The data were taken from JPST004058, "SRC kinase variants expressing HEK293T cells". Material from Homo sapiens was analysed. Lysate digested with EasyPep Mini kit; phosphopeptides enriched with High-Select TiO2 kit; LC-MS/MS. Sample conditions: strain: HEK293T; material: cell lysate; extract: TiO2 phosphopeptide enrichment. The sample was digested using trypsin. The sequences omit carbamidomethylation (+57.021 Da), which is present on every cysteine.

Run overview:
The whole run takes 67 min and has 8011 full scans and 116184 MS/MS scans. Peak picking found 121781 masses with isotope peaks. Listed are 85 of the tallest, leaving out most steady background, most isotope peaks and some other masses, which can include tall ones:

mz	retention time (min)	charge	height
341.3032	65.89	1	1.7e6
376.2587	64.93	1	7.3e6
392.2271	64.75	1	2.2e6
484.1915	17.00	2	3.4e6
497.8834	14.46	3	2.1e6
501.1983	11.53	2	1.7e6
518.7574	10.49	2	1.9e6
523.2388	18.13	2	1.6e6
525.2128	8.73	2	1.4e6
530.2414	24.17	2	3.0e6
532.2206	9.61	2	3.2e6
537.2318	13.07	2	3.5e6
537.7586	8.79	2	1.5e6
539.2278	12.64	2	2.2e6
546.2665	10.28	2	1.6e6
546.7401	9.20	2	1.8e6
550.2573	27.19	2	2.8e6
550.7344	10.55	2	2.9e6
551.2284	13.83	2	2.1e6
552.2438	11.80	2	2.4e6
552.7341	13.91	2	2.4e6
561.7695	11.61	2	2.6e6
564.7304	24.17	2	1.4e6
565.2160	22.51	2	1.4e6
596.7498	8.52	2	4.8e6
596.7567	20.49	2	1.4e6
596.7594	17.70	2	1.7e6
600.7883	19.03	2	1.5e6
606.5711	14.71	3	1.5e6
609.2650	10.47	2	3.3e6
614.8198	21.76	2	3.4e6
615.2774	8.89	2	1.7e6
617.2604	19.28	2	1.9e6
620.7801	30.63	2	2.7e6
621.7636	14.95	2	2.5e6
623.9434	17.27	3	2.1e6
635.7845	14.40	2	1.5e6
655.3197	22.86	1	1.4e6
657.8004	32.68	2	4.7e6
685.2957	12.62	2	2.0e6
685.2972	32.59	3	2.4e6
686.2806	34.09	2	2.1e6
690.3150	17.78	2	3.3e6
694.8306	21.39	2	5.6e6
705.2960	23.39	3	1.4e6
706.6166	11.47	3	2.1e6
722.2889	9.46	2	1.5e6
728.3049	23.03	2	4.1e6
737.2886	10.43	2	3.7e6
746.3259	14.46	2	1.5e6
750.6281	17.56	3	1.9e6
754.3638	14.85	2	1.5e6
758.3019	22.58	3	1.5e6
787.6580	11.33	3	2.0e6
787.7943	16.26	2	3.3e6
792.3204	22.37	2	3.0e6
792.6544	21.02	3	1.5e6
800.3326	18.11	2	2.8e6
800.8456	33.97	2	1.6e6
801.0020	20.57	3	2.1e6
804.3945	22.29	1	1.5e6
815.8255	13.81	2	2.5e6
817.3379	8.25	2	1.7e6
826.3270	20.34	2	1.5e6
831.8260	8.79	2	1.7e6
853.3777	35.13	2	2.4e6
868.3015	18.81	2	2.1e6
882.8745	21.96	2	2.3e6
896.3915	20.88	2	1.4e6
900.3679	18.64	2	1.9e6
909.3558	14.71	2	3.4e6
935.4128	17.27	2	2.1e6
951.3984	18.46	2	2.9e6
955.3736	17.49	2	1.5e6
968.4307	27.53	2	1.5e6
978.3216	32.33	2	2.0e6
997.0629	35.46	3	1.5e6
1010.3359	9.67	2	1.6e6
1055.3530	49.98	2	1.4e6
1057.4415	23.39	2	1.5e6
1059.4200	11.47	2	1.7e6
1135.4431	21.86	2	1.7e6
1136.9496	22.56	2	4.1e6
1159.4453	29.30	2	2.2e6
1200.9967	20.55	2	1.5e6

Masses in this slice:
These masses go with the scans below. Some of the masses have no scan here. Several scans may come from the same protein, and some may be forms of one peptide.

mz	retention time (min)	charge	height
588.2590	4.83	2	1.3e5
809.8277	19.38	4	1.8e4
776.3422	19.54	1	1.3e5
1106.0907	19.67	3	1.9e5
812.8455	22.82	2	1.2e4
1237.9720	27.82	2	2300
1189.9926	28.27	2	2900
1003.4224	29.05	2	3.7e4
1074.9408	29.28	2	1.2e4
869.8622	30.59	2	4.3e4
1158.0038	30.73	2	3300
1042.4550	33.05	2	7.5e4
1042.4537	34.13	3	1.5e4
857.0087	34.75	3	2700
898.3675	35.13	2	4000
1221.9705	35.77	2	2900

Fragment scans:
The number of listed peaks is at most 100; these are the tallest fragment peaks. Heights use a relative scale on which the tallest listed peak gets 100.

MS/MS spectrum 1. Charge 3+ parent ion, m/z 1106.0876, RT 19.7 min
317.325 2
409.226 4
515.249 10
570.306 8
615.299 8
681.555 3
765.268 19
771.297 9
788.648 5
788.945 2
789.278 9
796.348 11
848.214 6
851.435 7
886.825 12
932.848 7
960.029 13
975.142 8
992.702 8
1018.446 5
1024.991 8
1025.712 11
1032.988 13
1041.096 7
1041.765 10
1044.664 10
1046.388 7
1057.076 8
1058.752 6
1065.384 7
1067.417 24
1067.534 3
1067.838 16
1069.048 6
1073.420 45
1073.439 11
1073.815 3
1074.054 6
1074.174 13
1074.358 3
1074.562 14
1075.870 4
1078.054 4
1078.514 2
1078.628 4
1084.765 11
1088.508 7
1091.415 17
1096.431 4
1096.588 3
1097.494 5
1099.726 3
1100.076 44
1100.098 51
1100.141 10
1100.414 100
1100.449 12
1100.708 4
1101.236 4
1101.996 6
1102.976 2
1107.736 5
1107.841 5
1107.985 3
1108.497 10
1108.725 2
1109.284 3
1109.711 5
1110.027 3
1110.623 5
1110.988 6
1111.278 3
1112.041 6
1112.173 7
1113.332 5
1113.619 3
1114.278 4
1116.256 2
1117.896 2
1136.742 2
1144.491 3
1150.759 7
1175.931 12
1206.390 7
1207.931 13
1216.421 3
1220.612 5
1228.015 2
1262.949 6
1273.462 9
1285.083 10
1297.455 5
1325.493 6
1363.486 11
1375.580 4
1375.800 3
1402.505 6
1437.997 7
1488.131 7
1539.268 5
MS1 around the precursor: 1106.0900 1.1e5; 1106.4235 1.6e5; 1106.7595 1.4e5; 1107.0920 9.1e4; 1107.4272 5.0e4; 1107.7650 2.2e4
Fragment matches: none made
Assignment: unknown

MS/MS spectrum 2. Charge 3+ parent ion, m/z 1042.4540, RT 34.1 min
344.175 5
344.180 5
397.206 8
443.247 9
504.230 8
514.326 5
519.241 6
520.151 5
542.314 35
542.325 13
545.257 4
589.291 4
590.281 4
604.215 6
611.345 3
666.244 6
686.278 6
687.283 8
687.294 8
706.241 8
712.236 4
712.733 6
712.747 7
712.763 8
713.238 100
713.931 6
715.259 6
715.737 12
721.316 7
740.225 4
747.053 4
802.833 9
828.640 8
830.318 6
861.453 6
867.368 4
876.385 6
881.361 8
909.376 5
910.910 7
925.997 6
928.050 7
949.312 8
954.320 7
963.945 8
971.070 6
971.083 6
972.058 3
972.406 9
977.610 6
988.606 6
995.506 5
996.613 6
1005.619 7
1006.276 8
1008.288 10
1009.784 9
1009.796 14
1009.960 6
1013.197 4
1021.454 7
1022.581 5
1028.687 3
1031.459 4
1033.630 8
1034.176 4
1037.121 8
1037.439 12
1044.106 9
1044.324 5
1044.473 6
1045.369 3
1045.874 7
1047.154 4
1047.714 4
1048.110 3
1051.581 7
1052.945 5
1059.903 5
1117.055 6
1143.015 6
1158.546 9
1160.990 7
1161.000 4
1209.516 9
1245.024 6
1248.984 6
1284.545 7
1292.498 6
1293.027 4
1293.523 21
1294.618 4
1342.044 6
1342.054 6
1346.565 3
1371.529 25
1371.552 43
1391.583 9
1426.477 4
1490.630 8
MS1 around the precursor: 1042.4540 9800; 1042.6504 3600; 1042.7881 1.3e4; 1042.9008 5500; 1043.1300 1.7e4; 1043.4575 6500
Fragment matches: 344.180 = b3; 443.247 = b4; 514.326 = a5; 542.314 = b5; 589.291 = y5; 611.345 = b6-H3PO4; 909.376 = y16 2+; 910.910 = y17-H3PO4 2+; 971.070 = y26 3+; 1009.796 = precursor-H3PO4 3+; 1021.454 = b9; 1031.459 = b20-NH3 2+; 1052.945 = y19 2+; 1292.498 = y23 2+; 1342.054 = y24 2+; 1391.583 = y25 2+
Assignment: TLEVVS(+79.97)PSQSVTGSAGHTPYYQS(+79.97)PTDEK
Confidence: 35%
Other possibilities: TLEVVSPS(+79.97)QSVTGSAGHTPYYQS(+79.97)PTDEK, probability 25%
Too few site-determining ions to place the modification firmly.

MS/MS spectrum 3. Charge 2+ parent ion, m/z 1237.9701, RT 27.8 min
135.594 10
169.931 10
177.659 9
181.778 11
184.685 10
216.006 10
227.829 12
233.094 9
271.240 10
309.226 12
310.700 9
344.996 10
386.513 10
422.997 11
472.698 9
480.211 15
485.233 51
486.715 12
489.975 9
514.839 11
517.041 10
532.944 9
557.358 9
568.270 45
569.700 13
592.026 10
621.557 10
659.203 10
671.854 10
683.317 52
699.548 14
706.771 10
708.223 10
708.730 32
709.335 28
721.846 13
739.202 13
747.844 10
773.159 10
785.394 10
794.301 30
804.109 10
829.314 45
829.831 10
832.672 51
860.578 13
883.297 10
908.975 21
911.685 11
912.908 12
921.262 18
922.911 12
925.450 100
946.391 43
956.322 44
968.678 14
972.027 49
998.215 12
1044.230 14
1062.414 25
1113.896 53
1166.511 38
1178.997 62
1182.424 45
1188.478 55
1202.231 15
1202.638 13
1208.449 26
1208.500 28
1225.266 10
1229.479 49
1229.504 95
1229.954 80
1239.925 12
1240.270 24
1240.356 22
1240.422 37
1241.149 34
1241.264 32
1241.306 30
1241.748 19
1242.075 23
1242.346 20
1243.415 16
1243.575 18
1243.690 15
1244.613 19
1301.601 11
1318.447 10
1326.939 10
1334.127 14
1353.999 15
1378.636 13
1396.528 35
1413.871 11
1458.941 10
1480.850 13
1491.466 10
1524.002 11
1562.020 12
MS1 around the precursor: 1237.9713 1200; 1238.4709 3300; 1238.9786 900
Fragment matches: 485.233 = b5; 568.270 = b6-H2O; 829.314 = b7; 946.391 = y7-H2O; 1208.449 = b10; 1229.479 = precursor-NH3 2+; 1396.528 = b12
Assignment: TPQASTY(+79.97)SYETSDLCY(+79.97)TAEK
Confidence: 25%
Other possibilities: T(+79.97)PQASTYSYETSDLCYT(+79.97)AEK, probability 10%; TPQASTYSY(+79.97)ETSDLCY(+79.97)TAEK, probability 10%; TPQASTY(+79.97)SYETSDLCYT(+79.97)AEK, probability 5%
Too few site-determining ions to place the modification firmly.

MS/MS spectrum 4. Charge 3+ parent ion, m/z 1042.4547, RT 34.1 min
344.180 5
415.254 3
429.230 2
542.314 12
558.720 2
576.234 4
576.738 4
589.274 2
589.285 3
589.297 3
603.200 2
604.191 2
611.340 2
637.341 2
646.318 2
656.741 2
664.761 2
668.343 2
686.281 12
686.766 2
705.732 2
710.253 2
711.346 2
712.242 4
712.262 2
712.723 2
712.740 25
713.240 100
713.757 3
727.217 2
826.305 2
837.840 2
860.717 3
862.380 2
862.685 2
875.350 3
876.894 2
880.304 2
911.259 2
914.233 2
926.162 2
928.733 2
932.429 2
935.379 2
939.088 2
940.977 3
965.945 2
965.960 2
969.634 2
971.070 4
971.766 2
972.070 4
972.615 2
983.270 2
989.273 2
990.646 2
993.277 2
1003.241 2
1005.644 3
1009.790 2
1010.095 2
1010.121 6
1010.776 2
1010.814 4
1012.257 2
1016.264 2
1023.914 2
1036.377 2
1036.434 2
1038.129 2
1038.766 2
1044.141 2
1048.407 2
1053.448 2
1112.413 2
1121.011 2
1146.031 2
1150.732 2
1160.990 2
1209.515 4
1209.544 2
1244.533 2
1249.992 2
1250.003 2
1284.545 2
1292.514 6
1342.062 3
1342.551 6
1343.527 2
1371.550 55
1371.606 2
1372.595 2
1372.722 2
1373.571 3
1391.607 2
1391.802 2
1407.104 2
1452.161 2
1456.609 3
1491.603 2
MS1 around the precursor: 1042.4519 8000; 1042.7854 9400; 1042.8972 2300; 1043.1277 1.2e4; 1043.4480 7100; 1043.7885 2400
Fragment matches: 344.180 = b3; 542.314 = b5; 589.285 = y5; 611.340 = b6-H3PO4; 971.070 = y26 3+; 1009.790 = precursor-H3PO4 3+; 1010.121 = precursor-H3PO4 3+ 13C; 1036.434 = precursor-H2O 3+; 1209.544 = y10-H3PO4; 1292.514 = y23 2+; 1342.062 = y24 2+; 1391.607 = y25 2+; 1407.104 = y26-H3PO4 2+
Assignment: TLEVVS(+79.97)PSQSVTGSAGHTPYYQS(+79.97)PTDEK
Confidence: 25%
Other possibilities: TLEVVSPSQSVTGSAGHT(+79.97)PYYQS(+79.97)PTDEK, probability 25%; TLEVVSPSQSVTGSAGHTPYY(+79.97)QS(+79.97)PTDEK, probability 5%; TLEVVSPSQSVTGS(+79.97)AGHTPYYQS(+79.97)PTDEK, probability 5%
Too few site-determining ions to place the modification firmly.

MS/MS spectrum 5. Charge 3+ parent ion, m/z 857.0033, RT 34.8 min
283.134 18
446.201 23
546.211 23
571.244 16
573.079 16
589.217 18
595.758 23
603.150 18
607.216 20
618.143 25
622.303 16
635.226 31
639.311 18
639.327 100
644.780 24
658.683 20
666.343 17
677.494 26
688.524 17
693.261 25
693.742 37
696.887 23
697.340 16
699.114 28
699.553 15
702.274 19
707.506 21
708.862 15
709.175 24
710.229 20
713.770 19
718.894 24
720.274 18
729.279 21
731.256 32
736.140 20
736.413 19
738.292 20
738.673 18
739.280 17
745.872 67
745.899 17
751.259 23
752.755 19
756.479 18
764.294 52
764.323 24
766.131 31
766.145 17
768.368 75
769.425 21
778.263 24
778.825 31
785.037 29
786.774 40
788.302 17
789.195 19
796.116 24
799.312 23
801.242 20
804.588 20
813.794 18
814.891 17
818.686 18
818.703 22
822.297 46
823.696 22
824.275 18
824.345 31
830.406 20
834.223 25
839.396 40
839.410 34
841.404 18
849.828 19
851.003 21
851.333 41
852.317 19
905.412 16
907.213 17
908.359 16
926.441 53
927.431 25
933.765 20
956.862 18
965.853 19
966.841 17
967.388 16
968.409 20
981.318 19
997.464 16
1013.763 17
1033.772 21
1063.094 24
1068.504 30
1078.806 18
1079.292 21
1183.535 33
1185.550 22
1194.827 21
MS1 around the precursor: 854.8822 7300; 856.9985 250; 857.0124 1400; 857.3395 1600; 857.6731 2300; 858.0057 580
Fragment matches: 622.303 = y5-NH3; 639.327 = y5; 693.742 = b12 2+; 697.340 = y13 2+; 702.274 = b13-H3PO4 2+; 745.872 = y14 2+; 751.259 = b13 2+; 768.368 = y6; 786.774 = b14 2+; 822.297 = b15 2+; 824.345 = precursor-H3PO4 3+; 839.410 = y7; 851.003 = precursor-H2O 3+; 851.333 = precursor-NH3 3+; 926.441 = y8; 956.862 = b18-H2O 2+; 965.853 = b18 2+; 981.318 = b9-H3PO4; 997.464 = y9; 1068.504 = y10; 1079.292 = b9; 1183.535 = y11
Assignment: TATCHS(+79.97)S(+79.97)SSPPIDAASAEPYGFR
Confidence: 15%
Other possibilities: T(+79.97)ATCHS(+79.97)SSSPPIDAASAEPYGFR, probability 10%; TATCHS(+79.97)SSS(+79.97)PPIDAASAEPYGFR, probability 10%; T(+79.97)ATCHSS(+79.97)SSPPIDAASAEPYGFR, probability 10%
Too few site-determining ions to place the modification firmly.

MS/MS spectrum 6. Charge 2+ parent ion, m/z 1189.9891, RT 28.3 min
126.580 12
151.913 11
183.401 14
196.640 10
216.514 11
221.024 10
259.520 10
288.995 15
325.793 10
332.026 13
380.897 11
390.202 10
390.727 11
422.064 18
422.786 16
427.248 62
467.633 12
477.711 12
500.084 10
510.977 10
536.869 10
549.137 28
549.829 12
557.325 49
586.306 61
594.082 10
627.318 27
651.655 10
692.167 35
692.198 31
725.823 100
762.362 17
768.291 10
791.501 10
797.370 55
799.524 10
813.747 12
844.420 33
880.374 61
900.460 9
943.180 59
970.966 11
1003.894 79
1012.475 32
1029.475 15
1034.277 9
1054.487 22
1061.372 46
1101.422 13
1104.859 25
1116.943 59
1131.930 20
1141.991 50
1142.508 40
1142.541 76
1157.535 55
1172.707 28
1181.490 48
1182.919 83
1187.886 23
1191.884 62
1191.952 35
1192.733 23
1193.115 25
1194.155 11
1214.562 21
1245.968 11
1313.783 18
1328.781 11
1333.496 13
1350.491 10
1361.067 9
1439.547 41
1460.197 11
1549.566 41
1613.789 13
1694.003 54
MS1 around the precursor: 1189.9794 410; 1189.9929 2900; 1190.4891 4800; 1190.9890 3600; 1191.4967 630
Fragment matches: 427.248 = b4; 1029.475 = b9; 1061.372 = y8-NH3; 1101.422 = y9-CH4SO; 1157.535 = b10; 1181.490 = precursor-NH3 2+; 1214.562 = b11; 1333.496 = y11-NH3; 1350.491 = y11
Assignment: IAELEEEQSQGSTTNS(+79.97)DWM(+15.99)K
Confidence: 40%
Other possibilities: IAELEEEQSQGSTT(+79.97)NSDWM(+15.99)K, probability 5%; IAELEEEQSQGS(+79.97)TTNSDWM(+15.99)K, probability 5%
Too few site-determining ions to place the modification firmly.

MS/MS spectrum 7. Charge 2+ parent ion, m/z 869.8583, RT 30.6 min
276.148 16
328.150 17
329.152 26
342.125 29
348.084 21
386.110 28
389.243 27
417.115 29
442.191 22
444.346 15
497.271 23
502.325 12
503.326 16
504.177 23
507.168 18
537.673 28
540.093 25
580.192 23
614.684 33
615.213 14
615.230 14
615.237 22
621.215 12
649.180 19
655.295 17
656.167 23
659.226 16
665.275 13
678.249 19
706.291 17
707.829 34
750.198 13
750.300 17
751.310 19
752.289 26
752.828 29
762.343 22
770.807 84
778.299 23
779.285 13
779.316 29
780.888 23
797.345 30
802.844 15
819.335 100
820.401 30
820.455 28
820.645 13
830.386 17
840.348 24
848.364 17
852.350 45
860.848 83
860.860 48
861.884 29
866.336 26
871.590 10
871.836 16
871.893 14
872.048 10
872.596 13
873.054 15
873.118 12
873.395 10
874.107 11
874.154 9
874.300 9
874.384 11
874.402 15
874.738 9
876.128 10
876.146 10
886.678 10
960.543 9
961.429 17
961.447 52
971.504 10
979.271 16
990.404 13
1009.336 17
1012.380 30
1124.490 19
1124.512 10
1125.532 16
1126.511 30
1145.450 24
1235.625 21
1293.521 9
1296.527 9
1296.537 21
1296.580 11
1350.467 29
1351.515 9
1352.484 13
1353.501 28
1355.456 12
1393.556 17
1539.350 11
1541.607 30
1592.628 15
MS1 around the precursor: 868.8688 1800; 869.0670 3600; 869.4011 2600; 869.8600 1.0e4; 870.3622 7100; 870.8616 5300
Fragment matches: 328.150 = b3; 389.243 = y3; 502.325 = y4; 615.230 = b6; 706.291 = y11 2+; 750.300 = a7; 770.807 = y12 2+; 778.299 = b7; 819.335 = y13 2+; 860.848 = precursor-H2O 2+; 874.402 = y6; 961.429 = y7; 1124.490 = y8; 1296.537 = y10; 1350.467 = b11; 1393.556 = y11-H2O; 1592.628 = b13
Assignment: TPEDGDYSY(+79.97)EIIEK
Confidence: 99%

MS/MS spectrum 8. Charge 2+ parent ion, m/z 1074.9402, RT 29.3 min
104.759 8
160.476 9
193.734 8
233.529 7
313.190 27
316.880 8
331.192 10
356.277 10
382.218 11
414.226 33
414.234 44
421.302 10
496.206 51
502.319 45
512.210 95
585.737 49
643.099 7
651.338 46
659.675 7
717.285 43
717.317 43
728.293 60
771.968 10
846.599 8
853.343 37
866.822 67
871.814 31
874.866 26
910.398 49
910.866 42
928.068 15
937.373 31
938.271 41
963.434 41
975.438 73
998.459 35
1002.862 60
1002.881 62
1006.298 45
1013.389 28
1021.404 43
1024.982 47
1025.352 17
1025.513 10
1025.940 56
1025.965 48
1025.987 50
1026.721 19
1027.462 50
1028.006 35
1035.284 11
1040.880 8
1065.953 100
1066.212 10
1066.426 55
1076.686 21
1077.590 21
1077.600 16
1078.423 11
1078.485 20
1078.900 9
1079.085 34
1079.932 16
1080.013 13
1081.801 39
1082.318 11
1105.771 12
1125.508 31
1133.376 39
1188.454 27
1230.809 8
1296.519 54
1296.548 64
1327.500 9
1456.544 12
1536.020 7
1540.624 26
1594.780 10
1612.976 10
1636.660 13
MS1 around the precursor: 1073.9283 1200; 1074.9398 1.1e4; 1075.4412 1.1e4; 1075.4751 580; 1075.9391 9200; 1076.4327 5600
Fragment matches: 313.190 = b3-H2O; 331.192 = b3; 414.234 = b4-H3PO4; 502.319 = y4; 512.210 = b4; 853.343 = b7; 871.814 = b14-H2O 2+; 937.373 = b15 2+; 975.438 = y16-H3PO4 2+; 1025.940 = precursor-H3PO4 2+; 1065.953 = precursor-H2O 2+; 1066.426 = precursor-NH3 2+; 1188.454 = b10; 1296.548 = y10; 1540.624 = y12
Assignment: TTKT(+79.97)PEDGDYSY(+79.97)EIIEK
Confidence: 40%
Other possibilities: TT(+79.97)KTPEDGDYSY(+79.97)EIIEK, probability 15%; T(+79.97)TKTPEDGDYSY(+79.97)EIIEK, probability 15%; TTKT(+79.97)PEDGDY(+79.97)SYEIIEK, probability 10%
Too few site-determining ions to place the modification firmly.

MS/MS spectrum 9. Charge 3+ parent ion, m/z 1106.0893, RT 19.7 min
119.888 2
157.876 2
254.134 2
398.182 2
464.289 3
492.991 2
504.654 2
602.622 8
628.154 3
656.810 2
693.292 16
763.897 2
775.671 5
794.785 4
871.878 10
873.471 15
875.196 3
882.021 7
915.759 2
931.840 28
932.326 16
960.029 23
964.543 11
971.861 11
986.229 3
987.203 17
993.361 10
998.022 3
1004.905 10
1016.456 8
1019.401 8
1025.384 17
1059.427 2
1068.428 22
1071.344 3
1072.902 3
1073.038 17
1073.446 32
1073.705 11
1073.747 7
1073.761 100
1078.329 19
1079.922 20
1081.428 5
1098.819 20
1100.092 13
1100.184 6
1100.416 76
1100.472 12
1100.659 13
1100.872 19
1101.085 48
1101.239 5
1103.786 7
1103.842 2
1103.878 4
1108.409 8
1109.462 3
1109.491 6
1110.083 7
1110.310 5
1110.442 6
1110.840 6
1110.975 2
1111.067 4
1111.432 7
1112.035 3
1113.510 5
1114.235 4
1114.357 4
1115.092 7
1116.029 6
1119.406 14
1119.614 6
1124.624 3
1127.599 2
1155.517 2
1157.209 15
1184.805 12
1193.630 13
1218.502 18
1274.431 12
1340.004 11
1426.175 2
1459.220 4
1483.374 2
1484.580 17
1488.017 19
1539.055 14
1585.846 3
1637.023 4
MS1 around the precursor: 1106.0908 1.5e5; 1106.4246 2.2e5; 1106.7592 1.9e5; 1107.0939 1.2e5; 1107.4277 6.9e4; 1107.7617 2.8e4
Fragment matches: 931.840 = y16 2+; 1016.456 = b10; 1025.384 = y28 3+; 1073.446 = precursor-H3PO4 3+; 1100.092 = precursor-H2O 3+; 1100.416 = precursor-NH3 3+; 1488.017 = y27 2+
Assignment: ELVGDTGSQEGDHEPSGSETEEDTSS(+79.97)S(+79.97)PHR
Confidence: 10%
Other possibilities: ELVGDTGSQEGDHEPSGS(+79.97)ETEEDTSSS(+79.97)PHR, probability 10%; ELVGDTGSQEGDHEPSGSETEEDTS(+79.97)SS(+79.97)PHR, probability 10%; ELVGDTGSQEGDHEPS(+79.97)GSETEEDTSSS(+79.97)PHR, probability 5%
Too few site-determining ions to place the modification firmly.

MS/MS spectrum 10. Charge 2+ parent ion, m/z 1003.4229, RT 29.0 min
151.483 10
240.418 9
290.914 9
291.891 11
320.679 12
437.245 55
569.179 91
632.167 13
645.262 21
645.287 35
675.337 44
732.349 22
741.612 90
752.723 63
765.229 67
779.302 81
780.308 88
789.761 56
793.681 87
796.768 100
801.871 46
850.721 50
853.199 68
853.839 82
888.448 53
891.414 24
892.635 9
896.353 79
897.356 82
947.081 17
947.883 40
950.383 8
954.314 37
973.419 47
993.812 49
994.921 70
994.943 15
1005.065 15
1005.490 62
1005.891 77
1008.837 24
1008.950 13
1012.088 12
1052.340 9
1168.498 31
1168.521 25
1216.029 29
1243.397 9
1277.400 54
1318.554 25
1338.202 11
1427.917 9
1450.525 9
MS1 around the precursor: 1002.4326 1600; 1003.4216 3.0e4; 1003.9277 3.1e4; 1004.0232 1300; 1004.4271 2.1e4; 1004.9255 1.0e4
Fragment matches: 675.337 = b6; 779.302 = y13 2+; 891.414 = b8; 896.353 = y15 2+; 994.921 = precursor-NH3 2+
Assignment: ITSFPESEGY(+79.97)SYETSTK
Confidence: 35%
Other possibilities: ITSFPESEGYSYETS(+79.97)TK, probability 25%; ITSFPESEGYSY(+79.97)ETSTK, probability 15%; ITSFPESEGYSYETST(+79.97)K, probability 10%
Too few site-determining ions to place the modification firmly.

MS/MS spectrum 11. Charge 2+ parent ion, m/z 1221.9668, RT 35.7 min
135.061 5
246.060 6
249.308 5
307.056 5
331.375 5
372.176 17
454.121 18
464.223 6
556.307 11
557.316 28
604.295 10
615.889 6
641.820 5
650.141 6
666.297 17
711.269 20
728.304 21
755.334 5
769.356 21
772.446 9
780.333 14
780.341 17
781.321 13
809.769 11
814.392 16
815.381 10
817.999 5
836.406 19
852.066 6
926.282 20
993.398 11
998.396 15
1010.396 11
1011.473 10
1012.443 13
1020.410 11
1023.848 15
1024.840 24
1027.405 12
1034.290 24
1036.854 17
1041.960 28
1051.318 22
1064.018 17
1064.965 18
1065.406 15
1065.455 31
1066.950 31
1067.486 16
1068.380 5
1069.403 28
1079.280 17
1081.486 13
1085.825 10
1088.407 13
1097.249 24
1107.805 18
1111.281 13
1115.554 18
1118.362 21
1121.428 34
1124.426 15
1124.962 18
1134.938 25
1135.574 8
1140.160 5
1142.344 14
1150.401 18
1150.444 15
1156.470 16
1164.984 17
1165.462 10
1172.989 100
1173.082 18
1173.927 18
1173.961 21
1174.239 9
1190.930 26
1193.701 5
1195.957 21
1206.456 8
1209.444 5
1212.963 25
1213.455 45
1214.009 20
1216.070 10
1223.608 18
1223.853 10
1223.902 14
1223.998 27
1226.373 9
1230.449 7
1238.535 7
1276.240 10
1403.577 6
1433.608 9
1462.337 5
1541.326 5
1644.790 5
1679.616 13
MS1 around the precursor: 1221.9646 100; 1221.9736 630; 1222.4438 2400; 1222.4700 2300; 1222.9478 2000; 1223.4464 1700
Fragment matches: 556.307 = b5; 666.297 = y5; 780.333 = y6; 814.392 = b7; 1011.473 = b9-H3PO4; 1065.406 = y17 2+; 1121.428 = y18-NH3 2+; 1165.462 = y19 2+; 1172.989 = precursor-H3PO4 2+; 1206.456 = y10; 1212.963 = precursor-H2O 2+; 1213.455 = precursor-NH3 2+
Assignment: IAELEEEQS(+79.97)QGS(+79.97)TTNSDWMK
Confidence: 55%
Other possibilities: IAELEEEQS(+79.97)QGST(+79.97)TNSDWMK, probability 15%; IAELEEEQS(+79.97)QGSTT(+79.97)NSDWMK, probability 10%
Too few site-determining ions to place the modification firmly.

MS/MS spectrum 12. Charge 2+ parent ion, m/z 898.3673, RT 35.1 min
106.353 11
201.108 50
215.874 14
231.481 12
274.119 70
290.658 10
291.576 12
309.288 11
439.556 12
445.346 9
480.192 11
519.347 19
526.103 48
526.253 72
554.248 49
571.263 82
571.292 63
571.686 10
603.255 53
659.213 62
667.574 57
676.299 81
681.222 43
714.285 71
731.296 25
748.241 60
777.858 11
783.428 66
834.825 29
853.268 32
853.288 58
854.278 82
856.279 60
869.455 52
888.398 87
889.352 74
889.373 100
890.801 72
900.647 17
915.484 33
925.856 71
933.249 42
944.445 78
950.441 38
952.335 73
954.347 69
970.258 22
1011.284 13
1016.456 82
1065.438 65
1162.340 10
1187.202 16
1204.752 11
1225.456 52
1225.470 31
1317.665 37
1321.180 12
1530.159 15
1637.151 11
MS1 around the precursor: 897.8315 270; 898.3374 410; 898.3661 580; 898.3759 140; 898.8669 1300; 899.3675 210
Fragment matches: 554.248 = b5-NH3; 571.263 = b5; 714.285 = b6-NH3; 731.296 = b6; 748.241 = y5-H2O; 853.288 = y6; 889.352 = precursor-H2O 2+; 952.335 = y7; 1065.438 = y8; 1225.456 = y9
Assignment: QDVDLCLVSSCEY(+79.97)K
Confidence: 90%

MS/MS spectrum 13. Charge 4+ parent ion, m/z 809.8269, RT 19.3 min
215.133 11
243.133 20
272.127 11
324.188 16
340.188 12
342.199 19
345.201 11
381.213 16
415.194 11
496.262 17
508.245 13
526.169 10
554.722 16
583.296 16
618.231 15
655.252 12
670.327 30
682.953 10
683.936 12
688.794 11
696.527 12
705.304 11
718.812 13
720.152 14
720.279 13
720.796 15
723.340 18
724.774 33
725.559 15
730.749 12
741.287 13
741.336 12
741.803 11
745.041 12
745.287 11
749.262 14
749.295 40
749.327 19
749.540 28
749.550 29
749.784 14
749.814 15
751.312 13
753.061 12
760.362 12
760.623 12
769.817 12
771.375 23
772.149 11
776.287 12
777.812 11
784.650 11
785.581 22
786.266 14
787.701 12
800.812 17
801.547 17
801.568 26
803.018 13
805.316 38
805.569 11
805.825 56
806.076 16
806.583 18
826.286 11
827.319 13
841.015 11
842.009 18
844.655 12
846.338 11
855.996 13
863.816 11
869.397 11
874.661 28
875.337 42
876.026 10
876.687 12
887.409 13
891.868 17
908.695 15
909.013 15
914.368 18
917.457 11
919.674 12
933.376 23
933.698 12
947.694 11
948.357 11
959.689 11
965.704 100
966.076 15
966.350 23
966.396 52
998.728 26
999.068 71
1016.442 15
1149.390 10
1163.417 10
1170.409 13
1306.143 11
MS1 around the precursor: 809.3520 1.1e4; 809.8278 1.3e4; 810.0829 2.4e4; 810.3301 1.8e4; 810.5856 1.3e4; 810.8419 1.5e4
Fragment matches: 243.133 = b2; 324.188 = b3-H2O; 342.199 = b3; 381.213 = b4-H2O; 496.262 = y4; 583.296 = y5; 670.327 = y6; 718.812 = b14-H2O 2+; 741.336 = b8-H2O; 749.295 = y28 4+; 749.540 = y28 4+ 13C; 749.550 = y28 4+ 13C; 749.784 = y28 4+ 13C2; 751.312 = y14-NH3 2+; 771.375 = y7; 805.316 = precursor-H2O 4+; 805.569 = precursor-NH3 4+; 869.397 = b9-H2O; 874.661 = y24 3+; 887.409 = b9; 965.704 = y27 3+; 998.728 = y28 3+; 999.068 = y28 3+ 13C; 1016.442 = b10
Assignment: ELVGDTGSQEGDHEPS(+79.97)GSETEEDTSSSPHR
Confidence: 35%
Other possibilities: ELVGDTGSQEGDHEPSGS(+79.97)ETEEDTSSSPHR, probability 25%; ELVGDTGSQEGDHEPSGSET(+79.97)EEDTSSSPHR, probability 15%; ELVGDTGS(+79.97)QEGDHEPSGSETEEDTSSSPHR, probability 10%
Too few site-determining ions to place the modification firmly.

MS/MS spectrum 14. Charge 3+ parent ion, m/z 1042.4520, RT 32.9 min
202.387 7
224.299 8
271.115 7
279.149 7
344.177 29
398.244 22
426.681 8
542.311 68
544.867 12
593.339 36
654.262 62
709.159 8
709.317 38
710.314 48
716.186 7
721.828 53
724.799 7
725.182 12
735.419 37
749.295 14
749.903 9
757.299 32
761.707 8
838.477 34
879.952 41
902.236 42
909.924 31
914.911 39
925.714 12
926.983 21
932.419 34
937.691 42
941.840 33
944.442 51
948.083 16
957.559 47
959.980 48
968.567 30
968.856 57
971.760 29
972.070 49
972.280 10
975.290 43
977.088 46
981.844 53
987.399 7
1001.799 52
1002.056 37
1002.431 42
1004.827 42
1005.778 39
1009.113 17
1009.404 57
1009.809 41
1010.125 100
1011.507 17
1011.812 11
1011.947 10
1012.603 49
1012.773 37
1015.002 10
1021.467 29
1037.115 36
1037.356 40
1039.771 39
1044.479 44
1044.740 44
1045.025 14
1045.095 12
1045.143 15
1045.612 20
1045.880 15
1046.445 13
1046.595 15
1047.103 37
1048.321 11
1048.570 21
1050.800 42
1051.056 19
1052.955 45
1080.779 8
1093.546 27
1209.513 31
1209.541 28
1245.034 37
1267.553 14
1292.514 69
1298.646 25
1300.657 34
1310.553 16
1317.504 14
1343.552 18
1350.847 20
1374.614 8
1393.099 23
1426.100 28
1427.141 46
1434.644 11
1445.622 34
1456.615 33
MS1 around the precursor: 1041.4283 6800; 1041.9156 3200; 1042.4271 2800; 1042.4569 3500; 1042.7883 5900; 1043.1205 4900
Fragment matches: 344.177 = b3; 542.311 = b5; 654.262 = y10 2+; 709.317 = b6; 909.924 = b18 2+; 1009.809 = precursor-H3PO4 3+; 1021.467 = b9; 1052.955 = y19 2+; 1209.541 = y10-H3PO4; 1292.514 = y23 2+; 1434.644 = b14-H2O
Assignment: TLEVVS(+79.97)PSQSVTGSAGHTPYYQS(+79.97)PTDEK
Confidence: 30%
Other possibilities: TLEVVSPSQSVTGSAGHT(+79.97)PYYQS(+79.97)PTDEK, probability 5%
Too few site-determining ions to place the modification firmly.

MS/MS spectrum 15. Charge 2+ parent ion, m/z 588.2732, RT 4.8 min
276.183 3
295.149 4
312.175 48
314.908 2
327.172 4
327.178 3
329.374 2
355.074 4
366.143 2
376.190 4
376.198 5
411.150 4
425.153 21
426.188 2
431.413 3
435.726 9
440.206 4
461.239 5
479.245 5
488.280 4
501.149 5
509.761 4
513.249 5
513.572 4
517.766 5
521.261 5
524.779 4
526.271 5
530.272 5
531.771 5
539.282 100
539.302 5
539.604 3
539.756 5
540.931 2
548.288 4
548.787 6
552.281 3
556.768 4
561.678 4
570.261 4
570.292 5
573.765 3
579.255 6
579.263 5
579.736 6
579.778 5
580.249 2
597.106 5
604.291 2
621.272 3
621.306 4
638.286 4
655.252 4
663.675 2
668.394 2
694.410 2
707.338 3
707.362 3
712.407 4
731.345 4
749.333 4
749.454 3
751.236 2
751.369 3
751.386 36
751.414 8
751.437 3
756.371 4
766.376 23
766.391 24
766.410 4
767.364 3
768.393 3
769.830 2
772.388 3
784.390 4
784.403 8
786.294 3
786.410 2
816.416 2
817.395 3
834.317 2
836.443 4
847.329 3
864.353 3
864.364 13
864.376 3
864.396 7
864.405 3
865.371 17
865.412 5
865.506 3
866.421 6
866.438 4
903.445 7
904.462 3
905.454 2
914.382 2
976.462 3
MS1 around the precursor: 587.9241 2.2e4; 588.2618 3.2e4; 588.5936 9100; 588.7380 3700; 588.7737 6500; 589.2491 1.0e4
Fragment matches: 295.149 = y2-NH3; 312.175 = y2; 327.178 = b3-H3PO4; 376.198 = y6 2+; 425.153 = b3; 539.282 = precursor-H3PO4 2+; 579.263 = precursor-H2O 2+; 621.272 = b5; 749.333 = b6; 751.386 = y6; 766.391 = b7-H3PO4; 847.329 = b7-NH3; 864.364 = b7; 903.445 = b8-H3PO4; 914.382 = y7-H2O
Assignment: SRT(+79.97)PVQDHR
Confidence: 85%
Other possibilities: S(+79.97)RTPVQDHR, probability 10%
Too few site-determining ions to place the modification firmly.

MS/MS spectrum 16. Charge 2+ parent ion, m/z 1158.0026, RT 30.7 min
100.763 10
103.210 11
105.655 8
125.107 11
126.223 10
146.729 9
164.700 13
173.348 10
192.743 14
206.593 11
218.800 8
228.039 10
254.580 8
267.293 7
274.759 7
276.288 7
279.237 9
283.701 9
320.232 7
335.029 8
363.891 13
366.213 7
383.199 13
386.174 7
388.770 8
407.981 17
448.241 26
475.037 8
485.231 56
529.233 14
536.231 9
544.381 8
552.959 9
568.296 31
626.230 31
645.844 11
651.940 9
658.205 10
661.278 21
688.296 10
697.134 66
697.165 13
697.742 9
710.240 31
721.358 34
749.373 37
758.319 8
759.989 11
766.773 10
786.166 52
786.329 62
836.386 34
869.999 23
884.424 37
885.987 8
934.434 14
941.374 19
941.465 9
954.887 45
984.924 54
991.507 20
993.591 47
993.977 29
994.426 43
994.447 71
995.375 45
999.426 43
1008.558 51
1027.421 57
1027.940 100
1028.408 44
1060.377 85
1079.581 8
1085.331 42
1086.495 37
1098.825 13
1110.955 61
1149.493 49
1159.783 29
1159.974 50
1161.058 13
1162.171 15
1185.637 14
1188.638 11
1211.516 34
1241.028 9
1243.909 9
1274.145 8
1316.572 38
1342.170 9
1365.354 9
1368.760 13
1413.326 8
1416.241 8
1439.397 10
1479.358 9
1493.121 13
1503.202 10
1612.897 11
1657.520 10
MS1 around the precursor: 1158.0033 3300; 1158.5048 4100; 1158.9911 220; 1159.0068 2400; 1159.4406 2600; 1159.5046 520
Fragment matches: 448.241 = y4; 485.231 = b5; 836.386 = b8; 884.424 = y7; 999.426 = b9; 1086.495 = y9; 1149.493 = precursor-NH3 2+; 1211.516 = b11-H2O; 1316.572 = b12
Assignment: TPQASTYSYETSDLCYTAEK
Confidence: 90%

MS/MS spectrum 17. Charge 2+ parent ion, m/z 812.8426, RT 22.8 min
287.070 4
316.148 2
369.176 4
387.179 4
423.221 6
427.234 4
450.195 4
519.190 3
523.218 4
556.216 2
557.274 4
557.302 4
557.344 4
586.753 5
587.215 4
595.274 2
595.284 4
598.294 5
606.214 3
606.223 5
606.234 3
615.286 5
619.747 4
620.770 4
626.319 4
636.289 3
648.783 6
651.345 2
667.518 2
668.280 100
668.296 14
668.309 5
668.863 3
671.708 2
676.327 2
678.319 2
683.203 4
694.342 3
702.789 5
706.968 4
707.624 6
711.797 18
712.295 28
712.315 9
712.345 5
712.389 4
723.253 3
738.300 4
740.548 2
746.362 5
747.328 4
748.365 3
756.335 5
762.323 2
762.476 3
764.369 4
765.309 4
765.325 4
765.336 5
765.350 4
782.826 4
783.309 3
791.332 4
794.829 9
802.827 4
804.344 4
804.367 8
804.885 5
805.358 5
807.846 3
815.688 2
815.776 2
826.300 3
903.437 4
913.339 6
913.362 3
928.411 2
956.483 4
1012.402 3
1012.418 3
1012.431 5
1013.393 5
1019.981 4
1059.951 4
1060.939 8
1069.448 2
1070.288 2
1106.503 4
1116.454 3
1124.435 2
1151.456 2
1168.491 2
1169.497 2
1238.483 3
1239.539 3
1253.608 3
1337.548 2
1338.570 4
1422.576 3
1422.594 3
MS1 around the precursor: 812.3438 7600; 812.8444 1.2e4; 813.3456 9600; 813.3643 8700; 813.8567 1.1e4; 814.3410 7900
Fragment matches: 316.148 = int. EVS; 369.176 = b4-H2O; 423.221 = int. PPEV; 519.190 = y3; 595.274 = b6-H2O; 606.214 = y4; 619.747 = y10 2+; 668.280 = y11 2+; 694.342 = b7-H2O; 702.789 = y12-H2O 2+; 711.797 = y12 2+; 712.295 = y12 2+ 13C; 712.345 = b7; 762.323 = y13 2+; 804.344 = precursor-NH3 2+; 826.300 = y6; 913.339 = y7; 1012.402 = y8; 1106.503 = b11; 1124.435 = y9-NH3; 1238.483 = y10; 1422.576 = y12
Assignment: TTSPPEVSGYSY(+79.97)EK
Confidence: 98%

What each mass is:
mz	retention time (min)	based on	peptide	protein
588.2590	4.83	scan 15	SRT(+79.97)PVQDHR (site uncertain)	MAP1B
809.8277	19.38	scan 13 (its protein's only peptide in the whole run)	ELVGDTGSQEGDHEPS(+79.97)GSETEEDTSSSPHR (site uncertain)	SMIM13 (rests on one peptide)
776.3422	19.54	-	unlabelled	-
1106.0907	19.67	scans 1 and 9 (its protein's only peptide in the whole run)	ELVGDTGSQEGDHEPSGSETEEDTSS(+79.97)S(+79.97)PHR (only a guess)	SMIM13, if the peptide is right (rests on one peptide)
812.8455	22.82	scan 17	TTSPPEVSGYSY(+79.97)EK	MAP1B
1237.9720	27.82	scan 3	TPQASTY(+79.97)SYETSDLCY(+79.97)TAEK (only a guess)	MAP1B, if the peptide is right
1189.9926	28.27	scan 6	IAELEEEQSQGSTTNS(+79.97)DWM(+15.99)K (only a guess)	MAP1B, if the peptide is right
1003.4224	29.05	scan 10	ITSFPESEGY(+79.97)SYETSTK (site uncertain)	MAP1B
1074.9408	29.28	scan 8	TTKT(+79.97)PEDGDYSY(+79.97)EIIEK (site uncertain)	MAP1B
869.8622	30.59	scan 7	TPEDGDYSY(+79.97)EIIEK	MAP1B
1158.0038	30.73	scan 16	TPQASTYSYETSDLCYTAEK	MAP1B
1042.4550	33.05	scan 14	TLEVVS(+79.97)PSQSVTGSAGHTPYYQS(+79.97)PTDEK (only a guess)	MAP1B, if the peptide is right
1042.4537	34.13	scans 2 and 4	TLEVVS(+79.97)PSQSVTGSAGHTPYYQS(+79.97)PTDEK (only a guess)	MAP1B, if the peptide is right
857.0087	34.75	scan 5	TATCHS(+79.97)S(+79.97)SSPPIDAASAEPYGFR (only a guess)	MAP1B, if the peptide is right
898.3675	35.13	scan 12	QDVDLCLVSSCEY(+79.97)K	MAP1B
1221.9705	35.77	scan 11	IAELEEEQS(+79.97)QGS(+79.97)TTNSDWMK (site uncertain)	MAP1B

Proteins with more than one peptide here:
- Scans 7, 8, 10, 11, 12, 15, 16 and 17: 8 peptides of Microtubule-associated protein 1B (MAP1B, P46821). These scans cover residues 328-347, 1631-1639, 1929-1945, 1963-1976, 2014-2030, 2051-2070 and 2078-2091 of its 2468 residues. Scans 2, 3, 4, 5, 6 and 14 may belong here too.